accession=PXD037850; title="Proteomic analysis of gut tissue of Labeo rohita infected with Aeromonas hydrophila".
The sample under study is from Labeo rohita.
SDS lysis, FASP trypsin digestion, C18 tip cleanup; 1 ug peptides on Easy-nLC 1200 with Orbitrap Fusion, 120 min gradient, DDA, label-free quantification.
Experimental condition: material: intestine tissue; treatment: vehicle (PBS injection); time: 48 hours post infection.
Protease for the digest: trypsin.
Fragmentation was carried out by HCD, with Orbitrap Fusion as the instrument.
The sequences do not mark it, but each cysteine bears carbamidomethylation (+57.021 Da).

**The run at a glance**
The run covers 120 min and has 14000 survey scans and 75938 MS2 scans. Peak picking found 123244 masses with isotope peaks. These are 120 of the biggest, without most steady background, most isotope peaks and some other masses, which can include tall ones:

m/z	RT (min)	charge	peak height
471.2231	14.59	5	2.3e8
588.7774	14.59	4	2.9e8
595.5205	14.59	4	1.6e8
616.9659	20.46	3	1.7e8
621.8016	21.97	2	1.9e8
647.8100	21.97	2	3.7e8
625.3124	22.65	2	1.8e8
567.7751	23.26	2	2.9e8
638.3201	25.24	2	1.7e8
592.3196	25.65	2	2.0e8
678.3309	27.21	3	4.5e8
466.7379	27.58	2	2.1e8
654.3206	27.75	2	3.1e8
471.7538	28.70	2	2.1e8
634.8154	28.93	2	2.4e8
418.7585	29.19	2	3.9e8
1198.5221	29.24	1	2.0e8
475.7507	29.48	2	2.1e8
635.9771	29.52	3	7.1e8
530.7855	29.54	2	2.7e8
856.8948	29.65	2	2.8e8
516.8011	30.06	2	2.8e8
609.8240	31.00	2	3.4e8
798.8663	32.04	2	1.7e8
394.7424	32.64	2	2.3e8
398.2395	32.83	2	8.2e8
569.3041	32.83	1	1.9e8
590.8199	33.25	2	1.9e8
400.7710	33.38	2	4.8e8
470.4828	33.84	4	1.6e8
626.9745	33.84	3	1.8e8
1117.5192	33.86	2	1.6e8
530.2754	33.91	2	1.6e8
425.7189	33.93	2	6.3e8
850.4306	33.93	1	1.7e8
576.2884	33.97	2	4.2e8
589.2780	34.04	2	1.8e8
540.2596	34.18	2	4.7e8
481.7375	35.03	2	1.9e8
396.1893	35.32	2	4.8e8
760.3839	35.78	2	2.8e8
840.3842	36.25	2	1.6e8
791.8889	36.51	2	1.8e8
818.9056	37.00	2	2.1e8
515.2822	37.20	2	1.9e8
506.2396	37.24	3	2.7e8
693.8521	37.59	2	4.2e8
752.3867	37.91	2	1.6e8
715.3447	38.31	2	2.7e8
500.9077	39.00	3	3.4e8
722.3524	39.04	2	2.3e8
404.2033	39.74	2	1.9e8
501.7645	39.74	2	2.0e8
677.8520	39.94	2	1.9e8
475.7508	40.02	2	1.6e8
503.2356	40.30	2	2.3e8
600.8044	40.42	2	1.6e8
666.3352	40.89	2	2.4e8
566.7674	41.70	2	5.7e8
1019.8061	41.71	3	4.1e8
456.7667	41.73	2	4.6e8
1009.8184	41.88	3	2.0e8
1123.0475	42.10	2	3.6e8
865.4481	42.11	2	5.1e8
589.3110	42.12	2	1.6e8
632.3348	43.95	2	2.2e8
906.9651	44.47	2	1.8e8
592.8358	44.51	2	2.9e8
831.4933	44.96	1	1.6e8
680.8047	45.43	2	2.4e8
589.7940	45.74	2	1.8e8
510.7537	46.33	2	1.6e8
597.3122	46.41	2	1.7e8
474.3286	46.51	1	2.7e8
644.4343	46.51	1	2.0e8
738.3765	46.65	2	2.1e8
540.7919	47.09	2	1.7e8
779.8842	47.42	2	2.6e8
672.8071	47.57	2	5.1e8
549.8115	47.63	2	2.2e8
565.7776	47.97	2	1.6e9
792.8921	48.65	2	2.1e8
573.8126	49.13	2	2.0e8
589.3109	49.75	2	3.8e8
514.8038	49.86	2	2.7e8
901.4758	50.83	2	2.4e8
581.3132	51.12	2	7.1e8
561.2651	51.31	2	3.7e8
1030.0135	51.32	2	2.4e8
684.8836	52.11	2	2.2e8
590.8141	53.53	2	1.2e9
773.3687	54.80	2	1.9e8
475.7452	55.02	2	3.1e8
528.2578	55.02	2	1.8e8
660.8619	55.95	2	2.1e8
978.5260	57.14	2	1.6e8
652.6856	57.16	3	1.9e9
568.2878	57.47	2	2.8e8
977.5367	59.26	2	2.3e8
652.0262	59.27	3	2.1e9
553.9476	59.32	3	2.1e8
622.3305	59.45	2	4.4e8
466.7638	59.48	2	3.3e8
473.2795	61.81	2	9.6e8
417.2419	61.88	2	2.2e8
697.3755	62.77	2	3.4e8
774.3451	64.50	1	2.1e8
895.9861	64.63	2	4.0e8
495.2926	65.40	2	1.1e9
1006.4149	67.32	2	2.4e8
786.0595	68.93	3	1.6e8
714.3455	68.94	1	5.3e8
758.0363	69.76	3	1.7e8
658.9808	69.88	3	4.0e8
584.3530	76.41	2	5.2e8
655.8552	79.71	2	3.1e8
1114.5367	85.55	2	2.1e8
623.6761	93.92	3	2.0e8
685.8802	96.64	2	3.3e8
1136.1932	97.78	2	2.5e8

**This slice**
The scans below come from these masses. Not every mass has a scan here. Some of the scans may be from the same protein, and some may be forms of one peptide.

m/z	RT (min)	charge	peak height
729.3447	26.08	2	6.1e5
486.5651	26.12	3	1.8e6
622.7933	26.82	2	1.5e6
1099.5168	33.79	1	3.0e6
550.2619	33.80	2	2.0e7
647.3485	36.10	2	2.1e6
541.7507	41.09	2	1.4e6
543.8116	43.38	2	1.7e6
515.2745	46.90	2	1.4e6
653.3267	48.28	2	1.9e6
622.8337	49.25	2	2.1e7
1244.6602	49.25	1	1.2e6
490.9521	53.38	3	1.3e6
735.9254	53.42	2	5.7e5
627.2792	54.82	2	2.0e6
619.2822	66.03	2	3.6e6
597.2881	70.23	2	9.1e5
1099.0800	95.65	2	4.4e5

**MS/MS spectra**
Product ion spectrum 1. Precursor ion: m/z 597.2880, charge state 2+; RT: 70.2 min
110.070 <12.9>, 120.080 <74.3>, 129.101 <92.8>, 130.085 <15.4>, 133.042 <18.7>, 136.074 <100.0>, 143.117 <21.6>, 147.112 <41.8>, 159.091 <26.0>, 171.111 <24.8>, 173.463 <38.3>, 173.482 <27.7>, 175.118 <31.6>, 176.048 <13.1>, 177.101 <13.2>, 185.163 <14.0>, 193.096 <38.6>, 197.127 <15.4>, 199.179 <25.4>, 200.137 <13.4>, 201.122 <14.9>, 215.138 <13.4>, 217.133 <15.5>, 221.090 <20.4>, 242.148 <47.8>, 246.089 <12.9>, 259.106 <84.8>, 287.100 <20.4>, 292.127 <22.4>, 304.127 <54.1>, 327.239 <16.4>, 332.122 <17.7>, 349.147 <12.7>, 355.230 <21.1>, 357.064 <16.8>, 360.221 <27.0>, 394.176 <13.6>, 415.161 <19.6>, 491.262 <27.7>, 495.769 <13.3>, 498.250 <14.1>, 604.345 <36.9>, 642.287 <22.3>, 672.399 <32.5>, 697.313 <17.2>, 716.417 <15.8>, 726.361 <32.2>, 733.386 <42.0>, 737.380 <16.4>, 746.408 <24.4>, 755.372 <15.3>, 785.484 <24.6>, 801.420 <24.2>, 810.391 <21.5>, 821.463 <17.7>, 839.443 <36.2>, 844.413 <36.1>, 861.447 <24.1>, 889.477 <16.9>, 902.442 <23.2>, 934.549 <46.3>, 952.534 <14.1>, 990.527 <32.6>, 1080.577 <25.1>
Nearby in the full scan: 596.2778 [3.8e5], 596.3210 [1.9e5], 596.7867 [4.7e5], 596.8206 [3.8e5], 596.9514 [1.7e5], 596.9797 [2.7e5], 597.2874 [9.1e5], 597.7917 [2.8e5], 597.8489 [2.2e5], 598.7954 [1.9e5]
Fragment ions:
120.08  immonium F
129.10  y1-H2O+
130.09  y1-NH3+
133.04  immonium C(cam)
136.07  immonium Y
147.11  y1+
193.10  a2+
221.09  b2+
292.13  b3+
394.18  y3+
642.29  y5+
755.37  y6+
902.44  y7+
Candidate: GYAFITFCSK
Confidence in the match: very strong
Could also be: none
Looks chimeric with: LGALLIDYSTK, charge 2, m/z 597.34; its peaks: b2+ 171.11, b3+ 242.15, b4+ 355.23, y4+ 498.25, y6+ 726.36, y7+ 839.44, y8+ 952.53

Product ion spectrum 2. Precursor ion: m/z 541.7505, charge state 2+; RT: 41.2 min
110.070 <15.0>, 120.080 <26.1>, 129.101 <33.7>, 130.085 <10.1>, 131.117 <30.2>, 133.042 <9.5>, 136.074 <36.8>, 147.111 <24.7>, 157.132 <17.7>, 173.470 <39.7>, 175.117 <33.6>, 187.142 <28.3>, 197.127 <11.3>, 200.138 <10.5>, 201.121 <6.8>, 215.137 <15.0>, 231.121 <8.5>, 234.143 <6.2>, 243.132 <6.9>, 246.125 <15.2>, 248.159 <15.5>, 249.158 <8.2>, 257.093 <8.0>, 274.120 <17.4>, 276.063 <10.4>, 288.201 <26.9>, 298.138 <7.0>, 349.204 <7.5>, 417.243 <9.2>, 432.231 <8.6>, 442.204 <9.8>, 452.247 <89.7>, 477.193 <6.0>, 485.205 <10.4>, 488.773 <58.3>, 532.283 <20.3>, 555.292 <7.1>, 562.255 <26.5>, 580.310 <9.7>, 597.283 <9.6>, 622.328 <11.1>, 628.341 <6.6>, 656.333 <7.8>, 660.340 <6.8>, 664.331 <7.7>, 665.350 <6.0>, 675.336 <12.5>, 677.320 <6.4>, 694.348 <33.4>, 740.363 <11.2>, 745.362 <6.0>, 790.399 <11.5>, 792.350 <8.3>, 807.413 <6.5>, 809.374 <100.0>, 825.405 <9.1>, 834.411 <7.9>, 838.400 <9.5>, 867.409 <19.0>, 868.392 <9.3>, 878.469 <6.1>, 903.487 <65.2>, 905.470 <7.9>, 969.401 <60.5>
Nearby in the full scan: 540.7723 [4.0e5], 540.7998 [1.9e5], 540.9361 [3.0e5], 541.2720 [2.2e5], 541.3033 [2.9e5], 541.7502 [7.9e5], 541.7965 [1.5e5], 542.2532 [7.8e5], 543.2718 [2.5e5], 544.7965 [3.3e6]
Fragment ions:
133.04  immonium C(cam)
136.07  immonium Y
175.12  y1+
246.13  a2+
274.12  b2+
288.20  y2+
417.24  y3+
485.21  y7++
580.31  y4+
677.32  y5-NH3+
694.35  y5+
792.35  y6-NH3+
809.37  y6+
969.40  y7+
Candidate: LCDNYEIR
Confidence in the match: very strong
Could also be: none

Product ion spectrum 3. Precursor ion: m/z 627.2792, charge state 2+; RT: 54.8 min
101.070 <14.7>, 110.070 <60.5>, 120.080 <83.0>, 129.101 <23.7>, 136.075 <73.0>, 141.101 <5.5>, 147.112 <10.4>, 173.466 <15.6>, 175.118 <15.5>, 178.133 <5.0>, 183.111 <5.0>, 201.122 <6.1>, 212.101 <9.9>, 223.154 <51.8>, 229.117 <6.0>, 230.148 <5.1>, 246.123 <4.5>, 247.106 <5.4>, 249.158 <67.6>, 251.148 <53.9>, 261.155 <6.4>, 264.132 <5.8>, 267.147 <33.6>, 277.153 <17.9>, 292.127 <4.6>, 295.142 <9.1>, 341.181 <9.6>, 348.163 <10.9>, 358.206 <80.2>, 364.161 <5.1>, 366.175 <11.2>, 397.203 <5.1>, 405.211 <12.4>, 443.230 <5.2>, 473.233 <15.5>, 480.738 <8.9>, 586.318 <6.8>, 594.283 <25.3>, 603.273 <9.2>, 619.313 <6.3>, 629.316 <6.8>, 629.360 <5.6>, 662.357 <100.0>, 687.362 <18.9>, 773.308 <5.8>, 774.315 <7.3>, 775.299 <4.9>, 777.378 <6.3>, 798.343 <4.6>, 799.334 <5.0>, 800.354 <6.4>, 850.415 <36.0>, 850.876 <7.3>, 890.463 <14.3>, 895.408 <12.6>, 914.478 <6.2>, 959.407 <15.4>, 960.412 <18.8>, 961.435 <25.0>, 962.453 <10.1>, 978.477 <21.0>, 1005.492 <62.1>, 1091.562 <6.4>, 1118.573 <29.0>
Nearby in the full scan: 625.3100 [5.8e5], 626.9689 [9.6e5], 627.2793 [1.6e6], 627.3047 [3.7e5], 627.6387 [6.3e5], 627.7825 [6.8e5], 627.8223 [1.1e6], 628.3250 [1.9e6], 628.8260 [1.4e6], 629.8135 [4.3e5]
Fragment ions:
120.08  immonium F
129.10  y1-H2O+
136.08  immonium Y
147.11  y1+
267.15  a2+
295.14  b2+
364.16  b3-H2O+
397.20  y3+
773.31  y6+
895.41  y8-CH4SO+
959.41  y8+
Candidate: FFSVNM[Oxidation]DYSK
Confidence in the match: strong
Could also be: none

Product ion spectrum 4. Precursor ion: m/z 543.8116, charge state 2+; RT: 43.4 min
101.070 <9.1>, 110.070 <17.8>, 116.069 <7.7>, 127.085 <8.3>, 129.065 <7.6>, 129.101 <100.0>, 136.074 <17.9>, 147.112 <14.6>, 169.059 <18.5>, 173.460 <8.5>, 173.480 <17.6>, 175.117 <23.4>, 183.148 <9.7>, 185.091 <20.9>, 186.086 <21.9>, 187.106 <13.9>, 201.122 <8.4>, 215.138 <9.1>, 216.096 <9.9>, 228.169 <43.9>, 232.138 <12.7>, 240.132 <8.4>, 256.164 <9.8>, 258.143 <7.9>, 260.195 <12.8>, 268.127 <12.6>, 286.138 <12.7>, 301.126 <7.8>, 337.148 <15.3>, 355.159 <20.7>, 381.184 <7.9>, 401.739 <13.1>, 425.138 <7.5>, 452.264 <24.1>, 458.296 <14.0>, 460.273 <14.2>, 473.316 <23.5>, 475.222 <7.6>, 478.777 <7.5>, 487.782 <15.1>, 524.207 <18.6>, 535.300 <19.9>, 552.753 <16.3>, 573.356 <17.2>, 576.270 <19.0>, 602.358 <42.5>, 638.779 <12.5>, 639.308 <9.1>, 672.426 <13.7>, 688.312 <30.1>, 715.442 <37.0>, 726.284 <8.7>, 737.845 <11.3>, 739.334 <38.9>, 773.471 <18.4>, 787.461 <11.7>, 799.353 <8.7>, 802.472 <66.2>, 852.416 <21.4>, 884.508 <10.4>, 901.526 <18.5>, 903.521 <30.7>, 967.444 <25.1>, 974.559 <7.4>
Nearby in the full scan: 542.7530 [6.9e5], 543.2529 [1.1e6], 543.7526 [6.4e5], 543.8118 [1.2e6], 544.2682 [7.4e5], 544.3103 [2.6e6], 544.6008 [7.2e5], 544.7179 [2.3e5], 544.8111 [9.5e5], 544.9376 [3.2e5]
Fragment ions:
101.07  a1+
129.10  y1-H2O+
147.11  y1+
169.06  b2-NH3+
186.09  b2+
258.14  y2-H2O+
460.27  y4+
573.36  y5+
773.47  y7+
884.51  y8-NH3+
901.53  y8+
Candidate: QGQSLLALEK
Confidence in the match: strong
Could also be: none

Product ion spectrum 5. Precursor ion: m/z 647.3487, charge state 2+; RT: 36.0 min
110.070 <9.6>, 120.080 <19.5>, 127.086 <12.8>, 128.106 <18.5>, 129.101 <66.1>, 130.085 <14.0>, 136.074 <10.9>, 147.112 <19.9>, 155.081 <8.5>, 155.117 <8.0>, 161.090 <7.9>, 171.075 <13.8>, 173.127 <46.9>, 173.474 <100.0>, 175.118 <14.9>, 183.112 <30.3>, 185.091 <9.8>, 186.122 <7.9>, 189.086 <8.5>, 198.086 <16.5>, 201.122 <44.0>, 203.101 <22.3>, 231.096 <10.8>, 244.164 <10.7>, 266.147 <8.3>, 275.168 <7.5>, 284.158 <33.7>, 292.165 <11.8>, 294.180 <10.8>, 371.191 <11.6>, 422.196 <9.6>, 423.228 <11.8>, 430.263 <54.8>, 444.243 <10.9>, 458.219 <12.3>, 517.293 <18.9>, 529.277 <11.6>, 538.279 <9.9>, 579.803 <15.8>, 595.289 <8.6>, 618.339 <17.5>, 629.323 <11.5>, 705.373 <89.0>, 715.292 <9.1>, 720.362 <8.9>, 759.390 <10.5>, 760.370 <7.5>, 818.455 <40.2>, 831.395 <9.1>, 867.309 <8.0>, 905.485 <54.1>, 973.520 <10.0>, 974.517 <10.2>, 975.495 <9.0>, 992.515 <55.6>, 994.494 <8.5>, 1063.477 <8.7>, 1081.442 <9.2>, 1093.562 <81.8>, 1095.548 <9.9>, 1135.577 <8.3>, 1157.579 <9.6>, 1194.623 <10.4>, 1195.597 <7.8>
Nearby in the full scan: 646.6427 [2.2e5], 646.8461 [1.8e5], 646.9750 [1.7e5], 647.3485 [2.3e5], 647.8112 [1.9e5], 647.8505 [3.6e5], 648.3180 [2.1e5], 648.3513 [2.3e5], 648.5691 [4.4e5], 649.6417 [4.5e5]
Fragment ions:
129.10  y1-H2O+
130.09  y1-NH3+
147.11  y1+
161.09  internal TS-CO
171.08  internal TS-H2O
173.13  a2+
183.11  b2-H2O+
185.09  internal SP
189.09  internal TS
201.12  b2+
203.10  internal TT
284.16  b3-H2O+
371.19  b4-H2O+
430.26  y4+
444.24  y9-H2O++
458.22  b5-H2O+
517.29  y5+
538.28  y11-H2O++
618.34  y6+
705.37  y7+
759.39  b8-H2O+
818.46  y8+
905.49  y9+
974.52  y10-H2O+
975.50  y10-NH3+
992.52  y10+
1093.56  y11+
1194.62  y12+
Candidate: VTTSSLSTSPSVK
Confidence in the match: very strong
Could also be: none

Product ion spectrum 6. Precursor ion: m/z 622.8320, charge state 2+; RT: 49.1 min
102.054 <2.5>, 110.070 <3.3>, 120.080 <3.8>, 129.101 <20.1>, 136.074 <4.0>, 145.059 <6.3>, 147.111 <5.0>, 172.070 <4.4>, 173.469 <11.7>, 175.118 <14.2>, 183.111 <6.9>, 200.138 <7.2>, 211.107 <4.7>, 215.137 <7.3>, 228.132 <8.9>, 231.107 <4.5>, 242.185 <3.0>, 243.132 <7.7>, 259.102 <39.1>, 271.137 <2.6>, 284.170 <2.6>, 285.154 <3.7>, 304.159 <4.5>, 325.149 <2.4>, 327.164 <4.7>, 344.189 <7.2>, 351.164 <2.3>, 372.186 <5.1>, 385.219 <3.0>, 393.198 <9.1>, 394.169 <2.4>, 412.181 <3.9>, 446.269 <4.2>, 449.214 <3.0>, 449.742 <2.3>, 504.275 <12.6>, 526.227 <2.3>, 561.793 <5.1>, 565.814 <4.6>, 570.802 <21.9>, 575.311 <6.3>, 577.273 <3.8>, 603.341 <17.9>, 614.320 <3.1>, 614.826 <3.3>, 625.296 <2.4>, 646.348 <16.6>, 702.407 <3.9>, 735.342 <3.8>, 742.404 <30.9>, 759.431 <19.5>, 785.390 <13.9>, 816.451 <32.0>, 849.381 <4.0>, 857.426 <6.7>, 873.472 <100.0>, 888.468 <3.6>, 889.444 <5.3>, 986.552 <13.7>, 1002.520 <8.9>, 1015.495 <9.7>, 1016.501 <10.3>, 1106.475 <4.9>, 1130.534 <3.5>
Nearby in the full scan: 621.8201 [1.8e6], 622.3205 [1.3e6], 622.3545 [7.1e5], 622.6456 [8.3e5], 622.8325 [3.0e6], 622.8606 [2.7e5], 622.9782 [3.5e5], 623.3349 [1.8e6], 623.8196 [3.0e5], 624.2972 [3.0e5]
Fragment ions:
102.05  immonium E
145.06  b2+
172.07  internal GN
175.12  y1+
200.14  internal NL-CO
215.14  internal IE-CO
228.13  internal NL
231.11  a3+
243.13  internal IE
259.10  b3+
271.14  internal GGGV
285.15  internal GNL
304.16  y2+
344.19  a4+
372.19  b4+
412.18  b5-NH3+
504.28  y4+
526.23  b7-NH3+
570.80  y12-NH3++
603.34  y5+
614.32  precursor-NH3++
614.83  precursor-NH3++ iso1
702.41  y6+
742.40  y7-NH3+
759.43  y7+
816.45  y8+
873.47  y9+
986.55  y10+
Candidate: SGNLGGGVVSIER
Confidence in the match: very strong
Could also be: none
Looks chimeric with: RYEQTGNQELAEALSR, charge 3, m/z 622.31; its peaks: y4+ 446.27, b3+ 449.21, y5+ 575.31, b4+ 577.27, y6+ 646.35, b7+ 849.38, y8+ 888.47, b9+ 1106.48

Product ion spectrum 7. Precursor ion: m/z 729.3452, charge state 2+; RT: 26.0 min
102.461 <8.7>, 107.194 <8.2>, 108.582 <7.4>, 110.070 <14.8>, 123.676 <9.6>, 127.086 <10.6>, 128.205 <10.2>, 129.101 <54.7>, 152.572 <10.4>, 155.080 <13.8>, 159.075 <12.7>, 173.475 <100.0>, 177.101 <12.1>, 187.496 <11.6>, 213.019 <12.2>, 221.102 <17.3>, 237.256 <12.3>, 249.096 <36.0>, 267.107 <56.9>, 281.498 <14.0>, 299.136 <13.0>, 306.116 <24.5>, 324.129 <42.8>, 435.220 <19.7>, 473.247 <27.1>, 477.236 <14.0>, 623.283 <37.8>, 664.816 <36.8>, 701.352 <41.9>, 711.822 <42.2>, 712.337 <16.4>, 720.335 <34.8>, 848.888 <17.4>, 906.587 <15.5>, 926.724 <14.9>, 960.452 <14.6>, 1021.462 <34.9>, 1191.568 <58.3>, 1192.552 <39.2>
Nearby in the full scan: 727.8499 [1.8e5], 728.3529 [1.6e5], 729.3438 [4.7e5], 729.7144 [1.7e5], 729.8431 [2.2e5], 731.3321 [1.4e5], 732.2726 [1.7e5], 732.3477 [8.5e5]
Fragment ions:
110.07  immonium H
129.10  y1-H2O+
249.10  b2-H2O+
267.11  b2+
306.12  b3-H2O+
324.13  b3+
435.22  y4+
623.28  y6+
664.82  y13++
720.34  precursor-H2O++
1021.46  y10+
1191.57  y12+
Candidate: EHGLGNQVGMSSNK
Confidence in the match: strong
Could also be: none

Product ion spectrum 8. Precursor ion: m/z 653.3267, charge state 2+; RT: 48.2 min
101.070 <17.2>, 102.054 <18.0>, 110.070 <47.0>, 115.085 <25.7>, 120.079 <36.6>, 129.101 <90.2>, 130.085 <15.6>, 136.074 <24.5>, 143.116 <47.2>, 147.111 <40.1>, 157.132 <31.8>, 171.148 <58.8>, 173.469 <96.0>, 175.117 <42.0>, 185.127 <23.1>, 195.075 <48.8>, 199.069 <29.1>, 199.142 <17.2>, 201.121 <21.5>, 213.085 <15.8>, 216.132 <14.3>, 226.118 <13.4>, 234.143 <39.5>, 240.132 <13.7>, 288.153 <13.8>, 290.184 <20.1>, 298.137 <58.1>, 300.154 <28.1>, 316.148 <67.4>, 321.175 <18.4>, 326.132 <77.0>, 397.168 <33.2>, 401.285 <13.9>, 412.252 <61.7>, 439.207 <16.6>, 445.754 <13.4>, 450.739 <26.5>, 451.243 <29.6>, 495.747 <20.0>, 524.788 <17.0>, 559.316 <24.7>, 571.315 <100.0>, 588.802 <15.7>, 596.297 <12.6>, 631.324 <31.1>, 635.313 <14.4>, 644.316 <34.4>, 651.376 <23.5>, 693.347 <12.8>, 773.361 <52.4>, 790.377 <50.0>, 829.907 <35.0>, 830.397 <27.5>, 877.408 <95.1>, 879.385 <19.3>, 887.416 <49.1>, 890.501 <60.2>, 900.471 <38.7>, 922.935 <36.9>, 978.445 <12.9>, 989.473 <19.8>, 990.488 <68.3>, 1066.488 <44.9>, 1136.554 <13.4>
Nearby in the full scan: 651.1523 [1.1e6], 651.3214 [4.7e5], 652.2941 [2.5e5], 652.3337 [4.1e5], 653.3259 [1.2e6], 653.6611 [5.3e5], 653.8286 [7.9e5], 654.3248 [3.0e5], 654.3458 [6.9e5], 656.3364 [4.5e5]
Fragment ions:
101.07  immonium Q
102.05  a1+
110.07  immonium H
120.08  immonium F
129.10  y1-H2O+
130.09  y1-NH3+
147.11  y1+
199.07  b2-H2O+
216.13  y2-H2O+
234.14  y2+
288.15  a3+
298.14  b3-H2O+
316.15  b3+
321.18  y3+
439.21  y8++
495.75  y9++
588.80  y11++
596.30  y5+
635.31  b6-H2O+
644.32  precursor-H2O++
790.38  y7+
877.41  y8+
990.49  y9+
Candidate: [Acetyl]-SSVISHGFQSSK
Confidence in the match: very strong
Could also be: none

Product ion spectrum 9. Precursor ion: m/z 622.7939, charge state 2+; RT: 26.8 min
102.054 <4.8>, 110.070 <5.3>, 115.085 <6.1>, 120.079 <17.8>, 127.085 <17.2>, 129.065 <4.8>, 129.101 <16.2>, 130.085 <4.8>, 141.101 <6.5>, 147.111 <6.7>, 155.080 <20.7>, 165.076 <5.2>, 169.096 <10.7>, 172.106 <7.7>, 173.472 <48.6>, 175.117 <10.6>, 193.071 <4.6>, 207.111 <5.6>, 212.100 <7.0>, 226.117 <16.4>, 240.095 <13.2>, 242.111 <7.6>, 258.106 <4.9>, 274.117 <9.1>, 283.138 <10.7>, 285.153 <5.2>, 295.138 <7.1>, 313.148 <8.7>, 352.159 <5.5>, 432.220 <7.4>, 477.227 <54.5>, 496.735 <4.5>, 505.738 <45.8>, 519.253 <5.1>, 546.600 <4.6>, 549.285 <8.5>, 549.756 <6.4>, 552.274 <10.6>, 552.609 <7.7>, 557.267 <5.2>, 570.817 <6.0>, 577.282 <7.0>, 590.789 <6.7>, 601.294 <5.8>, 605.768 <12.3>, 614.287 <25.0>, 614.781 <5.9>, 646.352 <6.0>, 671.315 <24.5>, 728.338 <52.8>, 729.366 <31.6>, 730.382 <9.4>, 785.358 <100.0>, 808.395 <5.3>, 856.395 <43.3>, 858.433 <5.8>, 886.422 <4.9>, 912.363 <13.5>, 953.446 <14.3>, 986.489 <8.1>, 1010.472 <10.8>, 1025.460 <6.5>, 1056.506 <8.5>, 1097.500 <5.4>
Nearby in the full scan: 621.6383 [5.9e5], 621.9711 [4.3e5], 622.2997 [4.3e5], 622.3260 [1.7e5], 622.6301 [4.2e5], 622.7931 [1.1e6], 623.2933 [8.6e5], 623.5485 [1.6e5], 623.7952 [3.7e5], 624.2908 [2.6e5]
Fragment ions:
120.08  immonium F
127.09  internal GP-CO
129.07  internal AG
141.10  internal PA-CO
155.08  internal GP
169.10  internal PA
175.12  y1+
207.11  a2+
212.10  internal GGP
226.12  internal GPA
242.11  internal SGP
274.12  b3-H2O+
283.14  internal GPAG
313.15  internal SGPA
477.23  y13++
505.74  y14++
671.32  y9+
728.34  y10+
785.36  y11+
856.40  y12+
953.45  y13+
1010.47  y14+
1097.50  y15+
Candidate: FSGPAGGGGGGGGGPR
Confidence in the match: very strong
Could also be: none

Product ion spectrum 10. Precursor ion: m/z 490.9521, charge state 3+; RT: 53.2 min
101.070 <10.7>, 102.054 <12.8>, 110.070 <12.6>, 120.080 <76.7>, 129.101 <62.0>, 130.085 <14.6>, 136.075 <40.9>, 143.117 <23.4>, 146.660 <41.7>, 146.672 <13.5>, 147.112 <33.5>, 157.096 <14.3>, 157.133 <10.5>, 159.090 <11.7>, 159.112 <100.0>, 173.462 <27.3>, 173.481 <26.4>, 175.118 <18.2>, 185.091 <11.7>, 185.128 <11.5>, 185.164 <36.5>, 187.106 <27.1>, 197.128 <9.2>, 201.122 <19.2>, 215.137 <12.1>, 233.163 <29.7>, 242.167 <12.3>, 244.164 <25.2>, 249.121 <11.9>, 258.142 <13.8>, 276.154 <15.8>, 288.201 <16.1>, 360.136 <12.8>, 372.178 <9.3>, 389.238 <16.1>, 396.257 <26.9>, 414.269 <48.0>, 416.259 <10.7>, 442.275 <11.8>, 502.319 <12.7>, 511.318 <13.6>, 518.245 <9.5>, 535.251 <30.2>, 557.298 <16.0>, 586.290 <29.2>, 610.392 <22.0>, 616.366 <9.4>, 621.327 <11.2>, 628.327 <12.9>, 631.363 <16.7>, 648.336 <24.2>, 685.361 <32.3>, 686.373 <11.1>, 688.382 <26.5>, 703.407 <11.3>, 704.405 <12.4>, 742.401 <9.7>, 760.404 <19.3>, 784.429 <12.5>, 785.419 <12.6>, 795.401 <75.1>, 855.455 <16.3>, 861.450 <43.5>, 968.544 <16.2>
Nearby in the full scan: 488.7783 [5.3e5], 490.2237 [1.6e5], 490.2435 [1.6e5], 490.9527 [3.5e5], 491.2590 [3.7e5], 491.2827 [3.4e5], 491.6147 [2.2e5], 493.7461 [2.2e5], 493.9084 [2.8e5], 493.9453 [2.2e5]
Fragment ions:
102.05  immonium E
129.10  y1-H2O+
130.09  y1-NH3+
147.11  y1+
258.14  y2-H2O+
276.15  y2+
360.14  internal TEE
389.24  y3+
396.26  b4-H2O+
414.27  b4+
502.32  y4+
511.32  b5+
610.39  b6+
631.36  y5+
742.40  y6-H2O+
760.40  y6+
861.45  y7+
Candidate: KLATPVTEELLEK
Confidence in the match: very strong
Could also be: none

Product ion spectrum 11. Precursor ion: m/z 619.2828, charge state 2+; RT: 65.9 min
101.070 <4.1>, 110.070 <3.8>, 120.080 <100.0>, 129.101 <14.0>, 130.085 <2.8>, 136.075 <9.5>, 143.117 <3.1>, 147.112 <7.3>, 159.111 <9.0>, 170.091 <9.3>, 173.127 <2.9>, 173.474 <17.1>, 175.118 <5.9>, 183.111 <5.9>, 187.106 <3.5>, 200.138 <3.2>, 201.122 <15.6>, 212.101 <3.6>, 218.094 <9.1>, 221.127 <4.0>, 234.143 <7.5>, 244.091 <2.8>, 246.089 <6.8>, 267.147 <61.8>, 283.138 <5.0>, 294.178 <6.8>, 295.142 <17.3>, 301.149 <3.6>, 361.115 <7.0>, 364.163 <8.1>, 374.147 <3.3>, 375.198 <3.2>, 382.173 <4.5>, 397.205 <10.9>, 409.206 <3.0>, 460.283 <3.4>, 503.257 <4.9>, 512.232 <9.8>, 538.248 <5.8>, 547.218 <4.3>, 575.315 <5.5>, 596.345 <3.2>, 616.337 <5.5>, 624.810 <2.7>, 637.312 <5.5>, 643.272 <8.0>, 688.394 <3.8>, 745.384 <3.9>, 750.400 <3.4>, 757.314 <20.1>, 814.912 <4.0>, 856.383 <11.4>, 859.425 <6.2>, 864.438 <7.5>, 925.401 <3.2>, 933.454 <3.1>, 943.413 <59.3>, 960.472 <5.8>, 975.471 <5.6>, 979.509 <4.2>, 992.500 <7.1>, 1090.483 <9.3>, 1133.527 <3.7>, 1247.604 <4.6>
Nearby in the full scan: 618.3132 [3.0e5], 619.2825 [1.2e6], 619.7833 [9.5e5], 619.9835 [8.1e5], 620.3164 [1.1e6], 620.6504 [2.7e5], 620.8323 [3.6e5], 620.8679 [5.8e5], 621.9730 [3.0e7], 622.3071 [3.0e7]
Relative to scan 3, this peptide measures about 15.99 Da lighter. Shared peaks include that scan's b2+, y1+ and y3+. Shifted by that mass: scan 3's y6+ to 757.31, y8+ to 943.41.
Fragment ions:
120.08  immonium F
129.10  y1-H2O+
130.09  y1-NH3+
136.08  immonium Y
147.11  y1+
159.11  internal SV-CO
187.11  internal SV
218.09  internal NM-CO
234.14  y2+
246.09  internal NM
267.15  a2+
283.14  internal SVN-H2O
295.14  b2+
301.15  internal SVN
361.12  internal NMD
364.16  b3-H2O+
382.17  b3+
397.21  y3+
512.23  y4+
643.27  y5+
757.31  y6+
856.38  y7+
925.40  y8-H2O+
943.41  y8+
1090.48  y9+
Candidate: FFSVNMDYSK
Confidence in the match: very strong
Could also be: none

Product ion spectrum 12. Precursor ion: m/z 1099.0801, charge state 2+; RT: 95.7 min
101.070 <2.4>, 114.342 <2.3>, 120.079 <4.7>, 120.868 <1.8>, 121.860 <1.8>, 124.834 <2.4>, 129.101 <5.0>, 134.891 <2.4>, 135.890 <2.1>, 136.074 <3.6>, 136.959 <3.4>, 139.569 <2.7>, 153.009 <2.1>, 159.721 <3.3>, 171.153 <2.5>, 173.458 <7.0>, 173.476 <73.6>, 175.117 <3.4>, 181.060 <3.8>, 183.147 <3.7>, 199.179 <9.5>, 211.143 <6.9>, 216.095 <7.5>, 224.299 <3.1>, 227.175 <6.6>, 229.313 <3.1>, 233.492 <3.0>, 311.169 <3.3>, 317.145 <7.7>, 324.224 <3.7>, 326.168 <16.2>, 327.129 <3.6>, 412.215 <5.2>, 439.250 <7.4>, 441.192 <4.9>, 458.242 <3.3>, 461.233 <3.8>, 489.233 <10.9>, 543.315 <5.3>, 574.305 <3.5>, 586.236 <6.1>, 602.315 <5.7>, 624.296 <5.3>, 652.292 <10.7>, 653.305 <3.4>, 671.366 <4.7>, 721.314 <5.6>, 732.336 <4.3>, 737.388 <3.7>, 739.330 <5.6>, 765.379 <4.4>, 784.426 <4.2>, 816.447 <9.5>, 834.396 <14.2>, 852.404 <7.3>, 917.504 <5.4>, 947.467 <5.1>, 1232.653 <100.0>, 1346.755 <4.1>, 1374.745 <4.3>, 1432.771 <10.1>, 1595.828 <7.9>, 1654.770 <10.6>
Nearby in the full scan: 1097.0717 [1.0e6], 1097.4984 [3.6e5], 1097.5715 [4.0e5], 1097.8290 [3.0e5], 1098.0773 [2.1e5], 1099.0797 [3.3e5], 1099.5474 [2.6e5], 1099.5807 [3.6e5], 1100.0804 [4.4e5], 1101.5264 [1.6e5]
Fragment ions:
120.08  immonium F
136.07  immonium Y
175.12  y1+
183.15  a2+
211.14  b2+
324.22  b3+
326.17  internal PLD
439.25  b4+
461.23  internal YSIP
489.23  internal PLDY
602.32  b5+
652.29  internal PLDYY
765.38  b6+
816.45  y8+
834.40  b7-H2O+
852.40  b7+
917.50  y9+
947.47  b8-H2O+
1232.65  y12+
1432.77  y14+
1595.83  y15+
Candidate: IPLDYYSIPFATPTTALTGR
Confidence in the match: very strong
Could also be: none

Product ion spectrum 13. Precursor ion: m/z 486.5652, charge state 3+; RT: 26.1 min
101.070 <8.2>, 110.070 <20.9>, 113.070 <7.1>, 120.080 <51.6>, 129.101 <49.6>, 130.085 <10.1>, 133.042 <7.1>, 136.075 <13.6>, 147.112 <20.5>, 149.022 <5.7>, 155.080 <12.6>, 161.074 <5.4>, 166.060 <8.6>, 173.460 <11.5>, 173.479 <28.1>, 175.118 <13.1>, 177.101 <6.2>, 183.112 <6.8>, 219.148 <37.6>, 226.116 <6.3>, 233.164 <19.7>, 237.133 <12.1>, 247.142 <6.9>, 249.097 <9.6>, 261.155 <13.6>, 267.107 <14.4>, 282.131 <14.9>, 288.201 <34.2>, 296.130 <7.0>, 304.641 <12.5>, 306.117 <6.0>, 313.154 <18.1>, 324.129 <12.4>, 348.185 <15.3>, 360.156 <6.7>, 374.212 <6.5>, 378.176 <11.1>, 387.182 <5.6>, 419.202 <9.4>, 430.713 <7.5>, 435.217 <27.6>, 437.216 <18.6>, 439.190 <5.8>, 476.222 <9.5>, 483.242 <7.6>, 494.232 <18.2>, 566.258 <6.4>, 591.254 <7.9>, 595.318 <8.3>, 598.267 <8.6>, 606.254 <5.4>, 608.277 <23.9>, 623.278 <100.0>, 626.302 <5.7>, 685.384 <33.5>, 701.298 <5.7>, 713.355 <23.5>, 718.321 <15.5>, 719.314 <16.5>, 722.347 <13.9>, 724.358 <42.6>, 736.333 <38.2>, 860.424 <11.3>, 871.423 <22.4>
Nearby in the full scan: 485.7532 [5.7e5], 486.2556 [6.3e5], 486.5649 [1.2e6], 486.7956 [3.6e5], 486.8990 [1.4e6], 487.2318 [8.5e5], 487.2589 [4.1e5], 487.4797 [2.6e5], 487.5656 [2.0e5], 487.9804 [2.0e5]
The same neutral mass as scan 7, in a different charge state and at about the same time. The peaks in common include scan 7's b2+, b3+, y4+ and y6+.
Fragment ions:
101.07  immonium Q
110.07  immonium H
129.10  y1-H2O+
130.09  y1-NH3+
147.11  y1+
249.10  b2-H2O+
261.16  y2+
267.11  b2+
296.13  a3+
304.64  b6++
306.12  b3-H2O+
324.13  b3+
348.19  y3+
360.16  b7-NH3++
419.20  b4-H2O+
435.22  y4+
437.22  b4+
476.22  b5-H2O+
494.23  b5+
566.26  y5+
591.25  b6-NH3+
606.25  y6-NH3+
608.28  b6+
623.28  y6+
718.32  b7-H2O+
719.31  b7-NH3+
722.35  y7+
736.33  b7+
Candidate: EHGLGNQVGMSSNK
Confidence in the match: very strong
Could also be: none

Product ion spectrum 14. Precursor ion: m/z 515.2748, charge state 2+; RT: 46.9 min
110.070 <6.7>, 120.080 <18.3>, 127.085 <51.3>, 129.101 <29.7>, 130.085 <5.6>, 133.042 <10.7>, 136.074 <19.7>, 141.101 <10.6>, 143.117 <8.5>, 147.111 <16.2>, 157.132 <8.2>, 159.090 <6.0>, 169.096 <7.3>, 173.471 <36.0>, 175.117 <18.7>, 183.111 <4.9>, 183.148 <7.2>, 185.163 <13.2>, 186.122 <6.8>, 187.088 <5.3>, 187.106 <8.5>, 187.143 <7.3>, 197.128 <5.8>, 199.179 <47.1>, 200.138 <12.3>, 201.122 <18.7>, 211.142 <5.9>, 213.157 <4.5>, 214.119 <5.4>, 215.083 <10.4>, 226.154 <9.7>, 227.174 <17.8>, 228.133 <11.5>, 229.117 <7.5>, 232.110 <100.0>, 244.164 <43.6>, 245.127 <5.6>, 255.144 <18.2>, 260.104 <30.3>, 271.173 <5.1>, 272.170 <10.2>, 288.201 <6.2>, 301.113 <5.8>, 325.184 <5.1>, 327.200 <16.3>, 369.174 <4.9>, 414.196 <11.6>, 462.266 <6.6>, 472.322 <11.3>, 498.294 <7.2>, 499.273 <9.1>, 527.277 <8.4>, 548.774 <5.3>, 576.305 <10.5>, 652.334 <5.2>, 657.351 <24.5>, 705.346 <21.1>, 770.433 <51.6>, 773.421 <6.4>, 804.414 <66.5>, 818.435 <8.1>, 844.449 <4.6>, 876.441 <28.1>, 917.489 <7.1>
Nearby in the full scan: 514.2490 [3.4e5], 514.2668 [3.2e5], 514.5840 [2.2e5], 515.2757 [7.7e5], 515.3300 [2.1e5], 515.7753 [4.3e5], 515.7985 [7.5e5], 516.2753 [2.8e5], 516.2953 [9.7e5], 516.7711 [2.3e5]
Fragment ions:
129.10  y1-H2O+
130.09  y1-NH3+
133.04  a1+
147.11  y1+
226.15  y2-H2O+
232.11  a2+
244.16  y2+
260.10  b2+
301.11  internal GNE
414.20  internal LGNE
657.35  y6+
770.43  y7+
Candidate: CVLGNELPK
Confidence in the match: very strong
Could also be: none

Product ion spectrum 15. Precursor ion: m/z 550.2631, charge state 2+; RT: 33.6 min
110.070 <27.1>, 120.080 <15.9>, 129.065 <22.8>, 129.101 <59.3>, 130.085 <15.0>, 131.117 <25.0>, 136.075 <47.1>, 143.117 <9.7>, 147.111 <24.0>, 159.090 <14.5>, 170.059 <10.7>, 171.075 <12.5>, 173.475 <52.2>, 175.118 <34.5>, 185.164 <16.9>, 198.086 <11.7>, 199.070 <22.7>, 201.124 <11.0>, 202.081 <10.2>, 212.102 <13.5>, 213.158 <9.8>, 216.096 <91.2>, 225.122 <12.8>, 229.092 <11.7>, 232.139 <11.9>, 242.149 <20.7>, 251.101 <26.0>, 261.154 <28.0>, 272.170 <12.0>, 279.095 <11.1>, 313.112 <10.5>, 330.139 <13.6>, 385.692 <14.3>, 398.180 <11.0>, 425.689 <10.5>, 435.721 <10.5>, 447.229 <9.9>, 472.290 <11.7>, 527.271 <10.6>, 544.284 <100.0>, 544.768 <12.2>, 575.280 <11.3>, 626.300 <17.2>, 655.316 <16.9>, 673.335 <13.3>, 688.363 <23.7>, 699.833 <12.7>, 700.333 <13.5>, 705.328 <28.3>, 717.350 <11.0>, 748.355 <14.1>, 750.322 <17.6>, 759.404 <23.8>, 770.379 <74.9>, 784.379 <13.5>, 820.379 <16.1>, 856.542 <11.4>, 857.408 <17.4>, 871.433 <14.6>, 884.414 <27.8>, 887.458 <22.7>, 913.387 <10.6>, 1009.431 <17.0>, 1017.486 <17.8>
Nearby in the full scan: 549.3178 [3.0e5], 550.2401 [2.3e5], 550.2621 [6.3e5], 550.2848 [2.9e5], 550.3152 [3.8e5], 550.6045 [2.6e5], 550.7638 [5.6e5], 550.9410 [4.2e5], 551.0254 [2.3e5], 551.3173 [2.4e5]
Fragment ions:
129.10  y1-H2O+
130.09  y1-NH3+
147.11  y1+
159.09  immonium W
198.09  b2-H2O+
199.07  b2-NH3+
216.10  b2+
261.15  y2+
313.11  b3-NH3+
330.14  b3+
385.69  y6++
398.18  internal PWN
447.23  y3+
544.28  y4+
655.32  y5-H2O+
770.38  y6+
884.41  y7+
Candidate: TNNPEPWNK
Confidence in the match: very strong
Could also be: none

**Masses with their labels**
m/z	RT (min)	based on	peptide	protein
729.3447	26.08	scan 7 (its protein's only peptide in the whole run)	EHGLGNQVGMSSNK	small monomeric GTPase (A0ABQ8MSY5) (rests on one peptide)
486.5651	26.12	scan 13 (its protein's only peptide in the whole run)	EHGLGNQVGMSSNK	small monomeric GTPase (A0ABQ8MSY5) (rests on one peptide)
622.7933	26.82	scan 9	FSGPAGGGGGGGGGPR	Serine/arginine-rich splicing factor 9 (A0ABQ8MD93)
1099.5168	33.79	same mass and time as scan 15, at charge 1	TNNPEPWNK	Cytochrome c oxidase subunit NDUFA4 (A0A498LZY1)
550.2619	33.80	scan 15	TNNPEPWNK	Cytochrome c oxidase subunit NDUFA4 (A0A498LZY1)
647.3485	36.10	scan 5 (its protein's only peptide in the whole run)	VTTSSLSTSPSVK	Smoothelin (A0ABQ8MMI8) (rests on one peptide)
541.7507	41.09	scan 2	LCDNYEIR	Heterogeneous nuclear ribonucleo R (A0A498M4Z7)
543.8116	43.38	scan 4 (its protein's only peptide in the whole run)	QGQSLLALEK	Actin-binding LIM 3 isoform X4 (A0A498MV69) (rests on one peptide)
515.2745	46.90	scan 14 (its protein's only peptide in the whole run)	CVLGNELPK	Proteasome subunit beta type-9 (A0ABQ8KYZ3) (rests on one peptide)
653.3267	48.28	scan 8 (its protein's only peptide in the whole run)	[Acetyl]-SSVISHGFQSSK	TIP41-like protein (A0ABQ8MCY3) (rests on one peptide)
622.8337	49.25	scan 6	SGNLGGGVVSIER	Large ribosomal subunit protein eL22 (A0ABQ8M8C8)
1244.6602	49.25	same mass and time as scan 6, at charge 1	SGNLGGGVVSIER	Large ribosomal subunit protein eL22 (A0ABQ8M8C8)
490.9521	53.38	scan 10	KLATPVTEELLEK	Heterogeneous nuclear ribonucleo R (A0A498M4Z7)
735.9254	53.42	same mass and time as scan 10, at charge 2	KLATPVTEELLEK	Heterogeneous nuclear ribonucleo R (A0A498M4Z7)
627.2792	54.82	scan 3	FFSVNM[Oxidation]DYSK	Cytochrome c oxidase subunit NDUFA4 (A0A498LZY1)
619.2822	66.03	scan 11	FFSVNMDYSK	Cytochrome c oxidase subunit NDUFA4 (A0A498LZY1)
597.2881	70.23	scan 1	GYAFITFCSK	Heterogeneous nuclear ribonucleo R (A0A498M4Z7)
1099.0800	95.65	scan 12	IPLDYYSIPFATPTTALTGR	Ubiquitin-associated protein 2 (A0ABQ8LR19)

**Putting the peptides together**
- Scans 1, 2 and 10: 3 peptides of Heterogeneous nuclear ribonucleo R (ROHU_037093, A0A498M4Z7). These scans cover residues 206-215, 224-231 and 346-358 of its 630 residues.
- Scans 3, 11 and 15: 2 peptides of Cytochrome c oxidase subunit NDUFA4 (ROHU_029229, A0A498LZY1). These scans cover residues 48-56 and 65-74 of its 82 residues.